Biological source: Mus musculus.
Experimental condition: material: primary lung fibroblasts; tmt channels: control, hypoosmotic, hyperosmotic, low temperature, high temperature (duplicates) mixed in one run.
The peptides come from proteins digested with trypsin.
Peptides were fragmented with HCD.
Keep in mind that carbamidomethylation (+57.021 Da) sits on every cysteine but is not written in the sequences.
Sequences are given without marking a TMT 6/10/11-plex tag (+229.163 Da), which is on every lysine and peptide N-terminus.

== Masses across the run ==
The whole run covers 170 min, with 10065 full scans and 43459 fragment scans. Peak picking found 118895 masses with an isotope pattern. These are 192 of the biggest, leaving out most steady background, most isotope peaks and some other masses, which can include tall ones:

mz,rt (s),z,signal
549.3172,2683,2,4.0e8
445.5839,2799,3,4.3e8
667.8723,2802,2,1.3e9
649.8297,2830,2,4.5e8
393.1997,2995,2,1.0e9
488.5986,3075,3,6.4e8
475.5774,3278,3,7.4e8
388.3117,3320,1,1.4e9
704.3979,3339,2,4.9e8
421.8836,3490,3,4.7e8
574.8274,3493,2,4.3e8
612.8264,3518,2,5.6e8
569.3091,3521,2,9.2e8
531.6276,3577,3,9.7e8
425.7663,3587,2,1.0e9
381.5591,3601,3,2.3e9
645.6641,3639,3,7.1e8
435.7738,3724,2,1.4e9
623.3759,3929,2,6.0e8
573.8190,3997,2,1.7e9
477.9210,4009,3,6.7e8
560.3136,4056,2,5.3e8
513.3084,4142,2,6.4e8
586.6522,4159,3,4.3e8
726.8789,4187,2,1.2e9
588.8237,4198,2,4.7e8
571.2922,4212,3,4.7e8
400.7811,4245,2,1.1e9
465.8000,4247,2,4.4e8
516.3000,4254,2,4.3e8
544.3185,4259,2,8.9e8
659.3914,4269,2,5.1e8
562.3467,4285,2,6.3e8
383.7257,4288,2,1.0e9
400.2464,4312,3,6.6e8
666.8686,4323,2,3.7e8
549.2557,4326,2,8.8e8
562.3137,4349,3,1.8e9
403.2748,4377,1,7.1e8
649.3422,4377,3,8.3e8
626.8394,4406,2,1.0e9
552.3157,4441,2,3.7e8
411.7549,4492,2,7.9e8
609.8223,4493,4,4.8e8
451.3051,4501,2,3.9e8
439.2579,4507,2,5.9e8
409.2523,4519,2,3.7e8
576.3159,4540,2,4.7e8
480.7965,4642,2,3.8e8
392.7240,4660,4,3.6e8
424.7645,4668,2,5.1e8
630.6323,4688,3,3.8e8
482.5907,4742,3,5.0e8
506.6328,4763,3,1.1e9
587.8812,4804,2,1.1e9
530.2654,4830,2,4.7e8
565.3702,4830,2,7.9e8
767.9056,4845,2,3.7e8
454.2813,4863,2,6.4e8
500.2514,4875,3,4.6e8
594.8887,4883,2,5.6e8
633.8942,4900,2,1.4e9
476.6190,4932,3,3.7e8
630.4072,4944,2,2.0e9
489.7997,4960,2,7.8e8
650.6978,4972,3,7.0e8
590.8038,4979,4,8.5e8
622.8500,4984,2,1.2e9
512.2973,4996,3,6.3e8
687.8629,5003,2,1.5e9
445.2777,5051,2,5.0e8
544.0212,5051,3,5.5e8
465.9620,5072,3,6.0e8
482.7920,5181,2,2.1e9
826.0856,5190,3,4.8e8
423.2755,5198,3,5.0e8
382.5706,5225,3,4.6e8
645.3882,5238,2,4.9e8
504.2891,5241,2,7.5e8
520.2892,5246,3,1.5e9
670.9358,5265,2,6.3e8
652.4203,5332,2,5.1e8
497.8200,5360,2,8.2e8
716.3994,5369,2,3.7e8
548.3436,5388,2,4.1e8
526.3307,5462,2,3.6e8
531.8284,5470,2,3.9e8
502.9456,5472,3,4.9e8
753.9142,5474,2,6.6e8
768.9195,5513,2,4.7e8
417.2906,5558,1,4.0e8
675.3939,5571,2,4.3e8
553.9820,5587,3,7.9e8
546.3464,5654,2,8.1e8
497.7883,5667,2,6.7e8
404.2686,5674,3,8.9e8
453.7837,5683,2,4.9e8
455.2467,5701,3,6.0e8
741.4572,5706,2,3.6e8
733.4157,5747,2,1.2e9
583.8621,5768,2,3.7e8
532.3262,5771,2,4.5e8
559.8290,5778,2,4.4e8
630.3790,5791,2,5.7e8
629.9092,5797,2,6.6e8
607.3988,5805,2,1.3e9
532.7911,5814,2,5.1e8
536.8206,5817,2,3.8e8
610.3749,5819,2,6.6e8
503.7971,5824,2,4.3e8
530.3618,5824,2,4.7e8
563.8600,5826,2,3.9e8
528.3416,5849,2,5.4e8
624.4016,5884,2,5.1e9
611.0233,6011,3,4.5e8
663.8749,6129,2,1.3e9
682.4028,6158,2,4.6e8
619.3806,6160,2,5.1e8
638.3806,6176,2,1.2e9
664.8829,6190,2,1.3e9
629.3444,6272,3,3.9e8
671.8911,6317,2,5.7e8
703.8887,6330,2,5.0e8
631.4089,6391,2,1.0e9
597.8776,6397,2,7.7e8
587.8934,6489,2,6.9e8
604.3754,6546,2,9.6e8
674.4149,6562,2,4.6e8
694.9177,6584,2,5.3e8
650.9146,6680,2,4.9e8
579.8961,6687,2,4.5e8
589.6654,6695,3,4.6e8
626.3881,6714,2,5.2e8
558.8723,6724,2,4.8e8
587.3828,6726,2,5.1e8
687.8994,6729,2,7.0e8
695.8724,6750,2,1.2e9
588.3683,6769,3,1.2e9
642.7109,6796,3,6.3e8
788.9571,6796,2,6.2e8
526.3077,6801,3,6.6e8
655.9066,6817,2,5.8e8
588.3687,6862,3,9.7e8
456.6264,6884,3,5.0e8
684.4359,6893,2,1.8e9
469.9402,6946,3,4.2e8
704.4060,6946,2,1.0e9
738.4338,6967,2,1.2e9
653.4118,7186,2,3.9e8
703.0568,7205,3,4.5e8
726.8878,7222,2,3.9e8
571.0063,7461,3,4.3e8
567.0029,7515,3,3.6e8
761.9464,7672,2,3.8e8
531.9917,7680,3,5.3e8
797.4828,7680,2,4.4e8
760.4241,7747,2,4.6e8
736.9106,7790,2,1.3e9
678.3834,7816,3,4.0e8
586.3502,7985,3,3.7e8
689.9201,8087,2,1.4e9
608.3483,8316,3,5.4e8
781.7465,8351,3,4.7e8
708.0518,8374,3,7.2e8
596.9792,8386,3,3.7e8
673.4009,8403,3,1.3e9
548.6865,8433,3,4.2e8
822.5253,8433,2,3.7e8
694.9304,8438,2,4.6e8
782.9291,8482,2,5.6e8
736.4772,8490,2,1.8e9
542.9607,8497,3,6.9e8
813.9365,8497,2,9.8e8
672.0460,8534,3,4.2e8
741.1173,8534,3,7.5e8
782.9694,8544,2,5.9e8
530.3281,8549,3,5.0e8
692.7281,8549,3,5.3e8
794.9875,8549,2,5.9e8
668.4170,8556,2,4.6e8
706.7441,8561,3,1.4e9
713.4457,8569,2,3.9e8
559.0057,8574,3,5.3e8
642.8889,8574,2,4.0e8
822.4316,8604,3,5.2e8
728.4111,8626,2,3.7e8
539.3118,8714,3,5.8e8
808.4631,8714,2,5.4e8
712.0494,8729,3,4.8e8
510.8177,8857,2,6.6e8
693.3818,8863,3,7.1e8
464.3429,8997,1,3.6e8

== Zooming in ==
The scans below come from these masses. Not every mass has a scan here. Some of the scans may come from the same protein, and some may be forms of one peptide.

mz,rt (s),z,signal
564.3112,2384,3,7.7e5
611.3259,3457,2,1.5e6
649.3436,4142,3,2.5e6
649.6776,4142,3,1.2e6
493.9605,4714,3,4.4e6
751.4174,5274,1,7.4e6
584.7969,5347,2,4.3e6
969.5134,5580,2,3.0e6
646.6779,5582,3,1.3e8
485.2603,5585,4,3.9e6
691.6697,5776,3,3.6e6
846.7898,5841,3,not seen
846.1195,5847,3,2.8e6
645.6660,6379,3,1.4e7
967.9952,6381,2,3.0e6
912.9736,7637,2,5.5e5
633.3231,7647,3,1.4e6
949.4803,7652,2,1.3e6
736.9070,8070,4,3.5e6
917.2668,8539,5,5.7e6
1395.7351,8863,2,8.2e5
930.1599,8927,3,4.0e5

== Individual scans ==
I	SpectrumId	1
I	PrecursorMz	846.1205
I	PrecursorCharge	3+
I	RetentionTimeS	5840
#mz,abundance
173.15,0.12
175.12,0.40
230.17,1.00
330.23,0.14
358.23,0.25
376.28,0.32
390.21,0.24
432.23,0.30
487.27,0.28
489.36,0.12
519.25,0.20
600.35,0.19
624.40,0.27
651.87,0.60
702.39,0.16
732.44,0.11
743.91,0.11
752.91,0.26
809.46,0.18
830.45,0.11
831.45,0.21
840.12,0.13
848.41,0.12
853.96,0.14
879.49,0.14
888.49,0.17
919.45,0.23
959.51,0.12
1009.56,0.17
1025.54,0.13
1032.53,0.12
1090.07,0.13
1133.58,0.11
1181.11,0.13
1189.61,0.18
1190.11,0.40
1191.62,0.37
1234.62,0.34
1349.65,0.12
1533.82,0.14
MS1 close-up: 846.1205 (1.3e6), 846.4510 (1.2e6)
ID: QELTEKDTTIASLEETNR 0.99
Source protein: Rho-associated protein kinase 2 (Rock2, P70336)
Assignments: y1 (175.12), whole tag (230.17), a1 (330.23), b1 (358.23), y3 (390.21), b2 (487.27), y4 (519.25), b3 (600.35), b7++ (651.87), b8++ (702.39), b9-H2O++ (743.91), b9++ (752.91), b10++ (809.46), b5 (830.45), prec-H2O+++ (840.12), y7 (848.41), y13++ (853.96), b12-H2O++ (879.49), b12++ (888.49), y8 (919.45), b14++ (1009.56), y16++ (1025.54), y9 (1032.53), y17++ (1090.07), y10 (1133.58), y11 (1234.62), y12 (1349.65)

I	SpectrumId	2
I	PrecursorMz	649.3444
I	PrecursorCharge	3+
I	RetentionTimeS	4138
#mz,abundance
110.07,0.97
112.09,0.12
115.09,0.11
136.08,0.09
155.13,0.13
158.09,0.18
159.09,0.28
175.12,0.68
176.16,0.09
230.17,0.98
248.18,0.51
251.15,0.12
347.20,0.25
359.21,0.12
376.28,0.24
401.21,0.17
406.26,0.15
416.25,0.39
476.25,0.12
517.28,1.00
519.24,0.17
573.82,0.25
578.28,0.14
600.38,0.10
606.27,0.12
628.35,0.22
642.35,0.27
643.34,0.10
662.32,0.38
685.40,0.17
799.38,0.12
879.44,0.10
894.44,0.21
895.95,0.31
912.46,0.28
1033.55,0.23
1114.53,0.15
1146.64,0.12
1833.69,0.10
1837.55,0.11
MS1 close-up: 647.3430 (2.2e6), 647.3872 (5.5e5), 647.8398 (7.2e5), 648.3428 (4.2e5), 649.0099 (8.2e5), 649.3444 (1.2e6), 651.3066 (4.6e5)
ID: EKDSDLHWETAR picked at isotope +1 0.99
Source protein: Isoform 2 of Nephronectin (Npnt, Q91V88-2) (or a close relative)
Assignments: Imm-H (110.07), Imm-R-NH3 (112.09), y1-NH3 (158.09), Imm-W (159.09), y1 (175.12), whole tag (230.17), LH internal (251.15), y3 (347.20), b1 (359.21), b3++ (416.25), y4 (476.25), b5++ (517.28), b6++ (573.82), y10-H2O++ (606.27), b7++ (642.35), prec-NH3+++ (643.34), y5 (662.32), y6 (799.38), y7 (912.46), b5 (1033.55), y9 (1114.53), b6 (1146.64)

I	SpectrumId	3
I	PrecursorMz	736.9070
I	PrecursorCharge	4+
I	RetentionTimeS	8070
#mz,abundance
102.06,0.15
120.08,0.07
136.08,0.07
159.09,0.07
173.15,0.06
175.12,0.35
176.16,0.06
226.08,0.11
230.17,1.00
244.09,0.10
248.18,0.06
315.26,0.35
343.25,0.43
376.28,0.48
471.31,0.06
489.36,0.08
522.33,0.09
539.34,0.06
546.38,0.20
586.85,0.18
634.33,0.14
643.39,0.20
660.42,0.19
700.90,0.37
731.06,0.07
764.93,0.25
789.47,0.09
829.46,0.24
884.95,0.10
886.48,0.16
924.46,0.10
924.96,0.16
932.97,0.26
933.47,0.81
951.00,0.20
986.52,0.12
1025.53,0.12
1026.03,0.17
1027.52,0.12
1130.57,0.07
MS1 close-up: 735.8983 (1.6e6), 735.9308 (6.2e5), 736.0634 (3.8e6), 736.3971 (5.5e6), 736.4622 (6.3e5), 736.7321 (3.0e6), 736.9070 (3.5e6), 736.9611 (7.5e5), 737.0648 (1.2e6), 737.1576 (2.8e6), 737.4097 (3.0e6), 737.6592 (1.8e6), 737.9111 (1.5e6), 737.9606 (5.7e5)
ID: VDKIEELDQENEAALENGIK 0.99
Source protein: Matrin-3 (Matr3, Q8K310)
Assignments: Imm-E (102.06), whole tag (230.17), y1 (376.28), y2 (489.36), b5++ (522.33), y3 (546.38), b6++ (586.85), b7++ (643.39), y4 (660.42), b8++ (700.90), b9++ (764.93), y5 (789.47), b10++ (829.46), b11++ (886.48), b12++ (951.00), b13++ (986.52)

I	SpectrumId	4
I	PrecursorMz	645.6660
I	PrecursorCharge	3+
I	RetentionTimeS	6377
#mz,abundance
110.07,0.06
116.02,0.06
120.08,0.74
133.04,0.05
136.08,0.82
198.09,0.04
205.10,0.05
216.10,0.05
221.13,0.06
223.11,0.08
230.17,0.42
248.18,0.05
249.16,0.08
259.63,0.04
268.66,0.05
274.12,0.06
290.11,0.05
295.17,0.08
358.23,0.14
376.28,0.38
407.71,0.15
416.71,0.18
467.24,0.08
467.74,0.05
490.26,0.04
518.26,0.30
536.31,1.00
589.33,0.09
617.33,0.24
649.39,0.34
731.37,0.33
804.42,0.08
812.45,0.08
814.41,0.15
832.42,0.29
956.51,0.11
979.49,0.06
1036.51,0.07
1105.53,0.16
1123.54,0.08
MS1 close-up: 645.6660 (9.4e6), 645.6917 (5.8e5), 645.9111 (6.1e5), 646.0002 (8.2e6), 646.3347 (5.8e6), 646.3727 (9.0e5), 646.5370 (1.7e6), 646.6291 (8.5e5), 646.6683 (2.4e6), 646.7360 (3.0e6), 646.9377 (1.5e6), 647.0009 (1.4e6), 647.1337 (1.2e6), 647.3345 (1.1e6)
ID: QCVNTFGSYICK 0.99
Source protein: Isoform 2 of Nephronectin (Npnt, Q91V88-2) (or a close relative)
Assignments: Imm-F (120.08), Imm-C(cam) (133.04), Imm-Y (136.08), NT-H2O internal (198.09), FG internal (205.10), NT internal (216.10), whole tag (230.17), y2++ (268.66), b1 (358.23), y1 (376.28), a2 (490.26), b2 (518.26), y2 (536.31), a3 (589.33), b3 (617.33), y3 (649.39), b4 (731.37), a5 (804.42), y4 (812.45), b5-H2O (814.41), b5 (832.42), y6 (956.51), b6 (979.49), b7 (1036.51), b8-H2O (1105.53), b8 (1123.54)

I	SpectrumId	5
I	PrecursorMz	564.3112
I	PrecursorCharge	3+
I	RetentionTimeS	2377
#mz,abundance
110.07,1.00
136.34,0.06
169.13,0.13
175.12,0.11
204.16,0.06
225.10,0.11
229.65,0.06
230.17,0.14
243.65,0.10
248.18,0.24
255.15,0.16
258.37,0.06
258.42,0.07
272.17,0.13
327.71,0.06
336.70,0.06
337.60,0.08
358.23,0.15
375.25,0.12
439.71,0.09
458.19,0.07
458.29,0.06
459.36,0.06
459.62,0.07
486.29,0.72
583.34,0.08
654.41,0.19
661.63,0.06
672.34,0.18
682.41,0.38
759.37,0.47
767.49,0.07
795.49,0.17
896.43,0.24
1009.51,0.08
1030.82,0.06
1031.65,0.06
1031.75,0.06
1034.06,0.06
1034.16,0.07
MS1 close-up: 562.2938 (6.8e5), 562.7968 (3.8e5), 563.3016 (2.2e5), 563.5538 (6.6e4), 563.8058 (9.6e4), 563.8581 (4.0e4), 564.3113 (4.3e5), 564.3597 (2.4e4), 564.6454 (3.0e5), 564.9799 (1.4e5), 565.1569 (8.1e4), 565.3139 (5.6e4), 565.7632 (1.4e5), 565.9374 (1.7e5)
ID: QQPVIHSGQTNPR 0.99
Source protein: Pancreatic progenitor cell differentiation and proliferation factor (Ppdpf, Q9CR37)
Assignments: Imm-H (110.07), y1 (175.12), HS internal (225.10), whole tag (230.17), y2-NH3 (255.15), y2 (272.17), b1 (358.23), y8-H2O++ (439.71), a2 (458.29), b2 (486.29), b3 (583.34), a4 (654.41), y6 (672.34), b4 (682.41), y7 (759.37), a5 (767.49), b5 (795.49), y8 (896.43), y9 (1009.51)

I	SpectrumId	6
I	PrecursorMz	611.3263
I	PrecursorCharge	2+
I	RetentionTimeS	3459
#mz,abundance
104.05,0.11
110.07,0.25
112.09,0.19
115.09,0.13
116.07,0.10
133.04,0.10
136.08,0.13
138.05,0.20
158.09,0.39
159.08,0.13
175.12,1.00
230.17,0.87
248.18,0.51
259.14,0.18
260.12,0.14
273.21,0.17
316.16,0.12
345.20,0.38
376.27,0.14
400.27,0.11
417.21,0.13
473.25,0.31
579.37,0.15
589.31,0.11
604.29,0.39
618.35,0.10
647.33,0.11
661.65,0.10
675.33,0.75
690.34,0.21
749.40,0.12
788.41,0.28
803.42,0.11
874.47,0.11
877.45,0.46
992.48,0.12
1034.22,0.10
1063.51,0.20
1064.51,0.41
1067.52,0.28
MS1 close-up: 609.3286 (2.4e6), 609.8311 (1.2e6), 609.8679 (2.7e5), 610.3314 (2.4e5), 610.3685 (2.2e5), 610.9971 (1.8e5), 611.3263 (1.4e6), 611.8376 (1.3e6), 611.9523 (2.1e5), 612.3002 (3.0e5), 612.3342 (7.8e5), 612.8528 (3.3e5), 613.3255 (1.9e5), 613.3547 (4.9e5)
ID: DQMAITGTR 0.99
Source protein: Zinc fingers and homeoboxes protein 2 (Zhx2, Q8C0C0)
Assignments: Imm-M (104.05), Imm-R-NH3 (112.09), y1-NH3 (158.09), TG internal (159.08), y1 (175.12), whole tag (230.17), y2-NH3 (259.14), TGT internal (260.12), y3-NH3 (316.16), b1 (345.20), y4-NH3 (417.21), b2 (473.25), b3 (604.29), y6 (618.35), a4 (647.33), b4 (675.33), y7 (749.40), b5 (788.41), y8 (877.45)

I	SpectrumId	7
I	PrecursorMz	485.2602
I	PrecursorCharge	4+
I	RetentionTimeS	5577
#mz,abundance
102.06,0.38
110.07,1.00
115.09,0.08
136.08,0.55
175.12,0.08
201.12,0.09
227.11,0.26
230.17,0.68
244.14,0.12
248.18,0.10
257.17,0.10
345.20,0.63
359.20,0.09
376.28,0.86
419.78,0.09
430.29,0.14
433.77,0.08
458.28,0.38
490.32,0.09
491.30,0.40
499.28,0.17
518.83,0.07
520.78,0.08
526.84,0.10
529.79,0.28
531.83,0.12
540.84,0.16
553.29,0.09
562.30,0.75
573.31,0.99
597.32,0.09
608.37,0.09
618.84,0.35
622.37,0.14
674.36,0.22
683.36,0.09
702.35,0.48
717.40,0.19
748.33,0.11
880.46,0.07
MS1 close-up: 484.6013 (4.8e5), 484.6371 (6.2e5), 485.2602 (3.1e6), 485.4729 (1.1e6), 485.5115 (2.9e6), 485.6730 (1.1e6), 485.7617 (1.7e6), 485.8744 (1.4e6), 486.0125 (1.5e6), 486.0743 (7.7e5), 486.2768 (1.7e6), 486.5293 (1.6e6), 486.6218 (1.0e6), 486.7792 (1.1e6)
ID: DLDELSRYPEDK 0.99
Source protein: Matrin-3 (Matr3, Q8K310)
Assignments: Imm-E (102.06), Imm-Y (136.08), LS internal (201.12), whole tag (230.17), SR internal (244.14), b1 (345.20), y4++ (359.20), y1 (376.28), a2 (430.29), b2 (458.28), y2 (491.30), b7-H2O++ (520.78), b7++ (529.79), y7-H2O++ (553.29), y7++ (562.30), b3 (573.31), y8++ (618.84), y9-H2O++ (674.36), y9++ (683.36), b4 (702.35), y4 (717.40), y5 (880.46)

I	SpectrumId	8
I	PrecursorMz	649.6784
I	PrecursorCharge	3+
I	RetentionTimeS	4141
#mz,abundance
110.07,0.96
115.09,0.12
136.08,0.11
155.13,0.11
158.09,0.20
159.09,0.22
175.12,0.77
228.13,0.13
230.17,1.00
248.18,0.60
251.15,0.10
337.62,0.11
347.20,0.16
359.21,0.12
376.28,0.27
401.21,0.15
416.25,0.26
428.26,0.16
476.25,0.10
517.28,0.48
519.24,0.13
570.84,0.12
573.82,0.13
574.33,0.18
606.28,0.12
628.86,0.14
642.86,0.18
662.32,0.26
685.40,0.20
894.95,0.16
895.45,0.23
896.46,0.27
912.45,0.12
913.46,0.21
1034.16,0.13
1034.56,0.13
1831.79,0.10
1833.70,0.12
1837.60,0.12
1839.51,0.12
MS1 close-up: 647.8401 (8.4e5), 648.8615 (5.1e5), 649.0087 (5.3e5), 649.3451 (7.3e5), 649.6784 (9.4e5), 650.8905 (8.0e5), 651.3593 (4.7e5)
ID: EKDSDLHWETAR picked at isotope +2 0.99
Source protein: Isoform 2 of Nephronectin (Npnt, Q91V88-2) (or a close relative)
Assignments: Imm-H (110.07), y1-NH3 (158.09), Imm-W (159.09), y1 (175.12), whole tag (230.17), LH internal (251.15), y3 (347.20), b1 (359.21), b3++ (416.25), y4 (476.25), b5++ (517.28), b6++ (573.82), b6++ isotope (574.33), y10-H2O++ (606.28), y5 (662.32), y7-NH3 (895.45), y7-NH3 isotope (896.46)

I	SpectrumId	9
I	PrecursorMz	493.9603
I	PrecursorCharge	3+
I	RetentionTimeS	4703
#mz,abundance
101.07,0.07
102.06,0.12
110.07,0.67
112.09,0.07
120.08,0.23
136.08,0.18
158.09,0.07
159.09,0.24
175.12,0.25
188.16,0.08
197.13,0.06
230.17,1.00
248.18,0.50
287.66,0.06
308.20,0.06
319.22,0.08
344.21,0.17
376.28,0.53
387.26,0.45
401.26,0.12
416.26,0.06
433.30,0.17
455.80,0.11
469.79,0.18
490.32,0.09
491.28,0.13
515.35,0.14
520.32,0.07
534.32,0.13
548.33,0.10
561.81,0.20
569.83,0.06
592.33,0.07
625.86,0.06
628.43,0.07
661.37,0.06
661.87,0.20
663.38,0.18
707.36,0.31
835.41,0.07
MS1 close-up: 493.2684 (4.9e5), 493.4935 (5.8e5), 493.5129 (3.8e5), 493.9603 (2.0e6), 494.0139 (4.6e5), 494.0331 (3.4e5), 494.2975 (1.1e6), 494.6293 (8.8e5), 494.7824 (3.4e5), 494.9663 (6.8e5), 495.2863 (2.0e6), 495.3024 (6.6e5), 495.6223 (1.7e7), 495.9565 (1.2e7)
ID: NFTDQLRK 0.99
Source protein: Protein argonaute-1 (Ago1, Q8CJG1)
Assignments: Imm-Q (101.07), Imm-R-NH3 (112.09), Imm-F (120.08), whole tag (230.17), b1 (344.21), y1 (376.28), y4++ (387.26), b2 (491.28), y2-NH3 (515.35), b3 (592.33), y3-NH3 (628.43), b4 (707.36), b5 (835.41)

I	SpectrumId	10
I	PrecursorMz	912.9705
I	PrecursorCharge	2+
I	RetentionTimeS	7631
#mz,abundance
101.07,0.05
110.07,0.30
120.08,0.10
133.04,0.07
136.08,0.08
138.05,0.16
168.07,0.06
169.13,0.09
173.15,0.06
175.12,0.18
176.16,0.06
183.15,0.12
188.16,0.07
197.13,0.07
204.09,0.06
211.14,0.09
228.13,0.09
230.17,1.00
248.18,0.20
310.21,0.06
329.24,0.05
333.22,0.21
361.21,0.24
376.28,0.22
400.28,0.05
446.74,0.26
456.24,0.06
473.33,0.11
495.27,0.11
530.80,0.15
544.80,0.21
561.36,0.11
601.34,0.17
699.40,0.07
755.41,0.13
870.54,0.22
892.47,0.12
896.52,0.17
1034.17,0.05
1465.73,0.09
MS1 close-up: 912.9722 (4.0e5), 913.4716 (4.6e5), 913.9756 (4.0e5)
ID: MPLFGDQMDNAK 0.45 or VASETEAM(+15.99)MLGQRR picked at isotope +1 0.05
Another sequence also explains some of the peaks.
Source protein: UDP-glucuronosyltransferase 1A7 (Ugt1a7, Q6ZQM8) (or a close relative), if the peptide is right
Assignments, taking the likeliest candidate: Imm-Q (101.07), Imm-F (120.08), whole tag (230.17), a1 (333.22), b1 (361.21), y1 (376.28), y3 (561.36)

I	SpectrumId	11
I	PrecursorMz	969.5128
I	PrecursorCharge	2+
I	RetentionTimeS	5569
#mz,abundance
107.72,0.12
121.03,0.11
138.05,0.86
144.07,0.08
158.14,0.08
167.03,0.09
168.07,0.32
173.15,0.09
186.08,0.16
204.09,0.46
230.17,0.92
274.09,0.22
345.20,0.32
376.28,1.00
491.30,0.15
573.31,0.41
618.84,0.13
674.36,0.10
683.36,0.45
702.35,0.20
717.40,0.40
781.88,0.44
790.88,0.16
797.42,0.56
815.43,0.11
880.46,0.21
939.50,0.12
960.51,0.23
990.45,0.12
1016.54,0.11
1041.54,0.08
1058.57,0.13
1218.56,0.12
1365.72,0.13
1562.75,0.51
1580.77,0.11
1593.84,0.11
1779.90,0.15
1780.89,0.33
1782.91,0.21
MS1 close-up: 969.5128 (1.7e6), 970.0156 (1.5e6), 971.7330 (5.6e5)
Same neutral mass as scan 7, in a different charge state and at about the same time. Shared peaks include that scan's b3, b4, y1, y2, y4, y5, y8++ and y9++.
ID: DLDELSRYPEDK 0.99
Source protein: Matrin-3 (Matr3, Q8K310)
Assignments: whole tag (230.17), b1 (345.20), y1 (376.28), y2 (491.30), b3 (573.31), y8++ (618.84), y9-H2O++ (674.36), y9++ (683.36), b4 (702.35), y4 (717.40), b11++ (781.88), y11++ (797.42), b5 (815.43), y5 (880.46), prec-H2O++ (960.51), b7-NH3 (1041.54), b7 (1058.57), y9 (1365.72), b11 (1562.75), y11 (1593.84)

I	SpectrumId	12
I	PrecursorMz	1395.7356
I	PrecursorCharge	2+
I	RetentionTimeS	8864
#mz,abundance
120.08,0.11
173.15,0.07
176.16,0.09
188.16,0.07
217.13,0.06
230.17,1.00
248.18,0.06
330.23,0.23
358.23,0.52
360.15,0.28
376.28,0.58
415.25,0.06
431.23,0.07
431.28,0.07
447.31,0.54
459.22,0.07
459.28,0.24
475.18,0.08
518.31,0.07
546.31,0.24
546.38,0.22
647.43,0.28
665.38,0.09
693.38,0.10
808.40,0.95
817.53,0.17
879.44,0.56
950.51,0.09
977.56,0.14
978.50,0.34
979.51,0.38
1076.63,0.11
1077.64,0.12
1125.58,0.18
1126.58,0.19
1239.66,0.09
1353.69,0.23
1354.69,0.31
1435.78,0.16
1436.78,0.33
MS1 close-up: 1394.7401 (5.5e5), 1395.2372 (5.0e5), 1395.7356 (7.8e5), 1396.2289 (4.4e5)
ID: QTSFDAVFLDPFDVCGLTVAK picked at isotope +2 0.99
Source protein: UDP-glucuronosyltransferase 1A7 (Ugt1a7, Q6ZQM8)
Assignments: Imm-F (120.08), whole tag (230.17), a1 (330.23), b1 (358.23), DPF internal (360.15), y1 (376.28), a2 (431.28), y2 (447.31), PFDV internal (459.22), b2 (459.28), DPFD internal (475.18), a3 (518.31), b3 (546.31), y3 (546.38), y4 (647.43), a4 (665.38), b4 (693.38), b5 (808.40), y6 (817.53), b6 (879.44), y7 (977.56), y8 (1076.63), y8 isotope (1077.64), b8 (1125.58), b8 isotope (1126.58), b10 (1353.69), b10 isotope (1354.69), y11 (1435.78), y11 isotope (1436.78)

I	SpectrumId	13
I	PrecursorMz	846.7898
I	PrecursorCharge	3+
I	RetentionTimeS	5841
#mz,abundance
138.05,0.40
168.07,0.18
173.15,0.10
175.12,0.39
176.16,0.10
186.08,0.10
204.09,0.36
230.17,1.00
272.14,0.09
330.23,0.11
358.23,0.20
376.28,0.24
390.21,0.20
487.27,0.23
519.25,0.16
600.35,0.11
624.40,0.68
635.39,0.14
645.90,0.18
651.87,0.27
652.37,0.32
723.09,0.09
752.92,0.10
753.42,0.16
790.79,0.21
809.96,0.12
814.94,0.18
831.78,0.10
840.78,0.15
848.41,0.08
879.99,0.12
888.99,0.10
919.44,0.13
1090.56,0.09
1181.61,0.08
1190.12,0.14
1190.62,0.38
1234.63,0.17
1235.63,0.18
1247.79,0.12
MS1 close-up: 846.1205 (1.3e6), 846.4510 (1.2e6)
ID: QELTEKDTTIASLEETNR picked at isotope +2 0.99
Source protein: Rho-associated protein kinase 2 (Rock2, P70336)
Assignments: y1 (175.12), whole tag (230.17), y2-NH3 (272.14), a1 (330.23), b1 (358.23), y3 (390.21), b2 (487.27), y4 (519.25), b3 (600.35), b7++ (651.87), b7++ isotope (652.37), b9++ (752.92), b9++ isotope (753.42), y7 (848.41), y8 (919.44), y11 (1234.63), y11 isotope (1235.63)

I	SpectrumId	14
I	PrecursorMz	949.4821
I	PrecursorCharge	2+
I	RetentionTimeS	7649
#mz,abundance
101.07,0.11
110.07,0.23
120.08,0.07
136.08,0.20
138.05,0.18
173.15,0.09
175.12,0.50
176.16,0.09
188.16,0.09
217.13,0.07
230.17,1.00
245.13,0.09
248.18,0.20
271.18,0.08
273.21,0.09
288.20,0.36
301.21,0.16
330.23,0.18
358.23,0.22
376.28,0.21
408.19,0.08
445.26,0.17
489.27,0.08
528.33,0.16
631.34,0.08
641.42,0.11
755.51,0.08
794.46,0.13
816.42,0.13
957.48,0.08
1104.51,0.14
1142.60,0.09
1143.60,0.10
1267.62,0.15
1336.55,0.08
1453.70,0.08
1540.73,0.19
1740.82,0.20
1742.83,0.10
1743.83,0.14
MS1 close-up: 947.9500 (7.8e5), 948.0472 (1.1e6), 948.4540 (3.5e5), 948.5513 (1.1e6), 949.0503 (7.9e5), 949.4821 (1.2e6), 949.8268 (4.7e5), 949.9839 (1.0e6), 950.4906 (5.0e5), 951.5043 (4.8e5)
ID: QSWGQCQPFYVLR 0.99
Source protein: Isoform 2 of Nephronectin (Npnt, Q91V88-2)
Assignments: Imm-Q (101.07), Imm-F (120.08), Imm-Y (136.08), y1 (175.12), PF-CO internal (217.13), whole tag (230.17), PF internal (245.13), y2-NH3 (271.18), y2 (288.20), a1 (330.23), b1 (358.23), PFY internal (408.19), b2 (445.26), b3 (631.34), y6 (794.46), b5 (816.42), b7 (1104.51), y10 (1267.62), y11 (1453.70), y12 (1540.73)

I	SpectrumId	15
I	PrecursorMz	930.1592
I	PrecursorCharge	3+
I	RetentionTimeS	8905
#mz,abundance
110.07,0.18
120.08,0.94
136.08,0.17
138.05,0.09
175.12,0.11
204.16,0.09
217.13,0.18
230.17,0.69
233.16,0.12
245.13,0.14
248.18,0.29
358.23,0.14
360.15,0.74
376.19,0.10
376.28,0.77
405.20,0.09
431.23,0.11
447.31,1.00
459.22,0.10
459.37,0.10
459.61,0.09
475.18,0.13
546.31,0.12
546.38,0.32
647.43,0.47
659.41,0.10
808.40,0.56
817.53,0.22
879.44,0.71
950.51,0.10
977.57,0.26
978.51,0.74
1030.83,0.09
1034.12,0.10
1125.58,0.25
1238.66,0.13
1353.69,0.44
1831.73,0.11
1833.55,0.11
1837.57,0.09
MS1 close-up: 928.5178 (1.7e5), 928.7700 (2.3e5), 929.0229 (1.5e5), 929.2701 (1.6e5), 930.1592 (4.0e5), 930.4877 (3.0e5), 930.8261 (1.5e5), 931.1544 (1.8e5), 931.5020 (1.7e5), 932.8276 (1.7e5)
ID: QTSFDAVFLDPFDVCGLTVAK 0.99
Source protein: UDP-glucuronosyltransferase 1A7 (Ugt1a7, Q6ZQM8)
Assignments: Imm-F (120.08), PF-CO internal (217.13), whole tag (230.17), PF internal (245.13), b1 (358.23), DPF internal (360.15), FLD internal (376.19), y1 (376.28), y2 (447.31), PFDV internal (459.22), DPFD internal (475.18), b3 (546.31), y3 (546.38), y4 (647.43), b5 (808.40), y6 (817.53), b6 (879.44), a7 (950.51), y7 (977.57), b7 (978.51), b8 (1125.58), b9 (1238.66), b10 (1353.69)

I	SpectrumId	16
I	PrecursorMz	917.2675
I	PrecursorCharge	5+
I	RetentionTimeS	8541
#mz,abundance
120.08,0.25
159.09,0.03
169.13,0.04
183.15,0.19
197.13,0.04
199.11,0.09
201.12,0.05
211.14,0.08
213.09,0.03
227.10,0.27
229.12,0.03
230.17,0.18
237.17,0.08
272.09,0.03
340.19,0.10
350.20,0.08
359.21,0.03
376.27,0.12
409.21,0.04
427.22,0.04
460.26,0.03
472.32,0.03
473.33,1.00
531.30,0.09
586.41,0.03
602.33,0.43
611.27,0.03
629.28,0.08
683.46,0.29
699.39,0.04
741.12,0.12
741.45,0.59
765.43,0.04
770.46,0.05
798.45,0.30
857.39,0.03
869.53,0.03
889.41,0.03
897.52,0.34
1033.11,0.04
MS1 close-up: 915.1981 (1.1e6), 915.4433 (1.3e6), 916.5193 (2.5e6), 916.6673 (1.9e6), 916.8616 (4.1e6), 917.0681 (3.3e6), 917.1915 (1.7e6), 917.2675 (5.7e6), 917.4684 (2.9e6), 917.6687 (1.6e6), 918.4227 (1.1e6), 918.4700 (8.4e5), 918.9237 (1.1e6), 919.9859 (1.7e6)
ID: ETAAPVVPELSSDIDSSNFDDIEDDKGDVETFPIPK picked at isotope +3 0.85 or ETAAPVVPELSSDIDSSN(+0.98)FDDIEDDKGDVETFPIPK picked at isotope +2 0.05
A deamidated peptide is hard to tell from a heavier isotope of the unmodified one.
Source protein: Rho-associated protein kinase 2 (Rock2, P70336)
Assignments, taking the likeliest candidate: Imm-F (120.08), PV-CO internal (169.13), PI-CO internal (183.15), PV internal (197.13), PE-CO internal (199.11), LS internal (201.12), PI internal (211.14), PE internal (227.10), DI internal (229.12), whole tag (230.17), y2++ (237.17), PEL internal (340.19), b1 (359.21), y1 (376.27), PELS internal (427.22), b2 (460.26), y2 (473.33), b3 (531.30), y3 (586.41), b4 (602.33), PELSSD internal (629.28), y4 (683.46), b5 (699.39), a6 (770.46), b6 (798.45), a7 (869.53), b7 (897.52)

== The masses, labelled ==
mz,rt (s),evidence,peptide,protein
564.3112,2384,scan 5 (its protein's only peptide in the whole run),QQPVIHSGQTNPR,Ppdpf (rests on one peptide)
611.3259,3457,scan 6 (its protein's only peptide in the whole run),DQMAITGTR,Zhx2 (rests on one peptide)
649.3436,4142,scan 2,EKDSDLHWETAR picked at isotope +1,Npnt (or a close relative)
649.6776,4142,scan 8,EKDSDLHWETAR picked at isotope +2,Npnt (or a close relative)
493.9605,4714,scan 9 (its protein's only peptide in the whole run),NFTDQLRK,Ago1 (rests on one peptide)
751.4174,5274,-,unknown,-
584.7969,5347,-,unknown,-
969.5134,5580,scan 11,DLDELSRYPEDK,Matr3
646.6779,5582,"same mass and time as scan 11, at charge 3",DLDELSRYPEDK,Matr3
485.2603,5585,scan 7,DLDELSRYPEDK,Matr3
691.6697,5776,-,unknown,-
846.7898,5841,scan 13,QELTEKDTTIASLEETNR picked at isotope +2,Rock2
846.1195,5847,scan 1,QELTEKDTTIASLEETNR,Rock2
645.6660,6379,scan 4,QCVNTFGSYICK,Npnt (or a close relative)
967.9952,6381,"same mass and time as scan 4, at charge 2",QCVNTFGSYICK,Npnt (or a close relative)
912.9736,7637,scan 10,MPLFGDQMDNAK (only a guess),"Ugt1a7 (or a close relative), if the peptide is right"
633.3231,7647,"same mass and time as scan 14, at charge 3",QSWGQCQPFYVLR,Npnt
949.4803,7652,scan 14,QSWGQCQPFYVLR,Npnt
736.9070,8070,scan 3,VDKIEELDQENEAALENGIK,Matr3
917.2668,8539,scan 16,ETAAPVVPELSSDIDSSNFDDIEDDKGDVETFPIPK picked at isotope +3,Rock2
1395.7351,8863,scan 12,QTSFDAVFLDPFDVCGLTVAK picked at isotope +2,Ugt1a7
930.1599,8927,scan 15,QTSFDAVFLDPFDVCGLTVAK,Ugt1a7

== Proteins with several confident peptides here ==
- Scans 1, 13 and 16: 2 peptides of Rho-associated protein kinase 2 (Rock2, P70336). These scans cover residues 366-401 and 959-976 of its 1388 residues.
- Scans 2, 4, 8 and 14: 3 peptides of Isoform 2 of Nephronectin (Npnt, Q91V88-2). These scans cover residues 51-63, 202-213 and 451-462 of its 578 residues. 2 of the peptides could also come from a close relative.
- Scans 3, 7 and 11: 2 peptides of Matrin-3 (Matr3, Q8K310). These scans cover residues 121-132 and 716-735 of its 846 residues.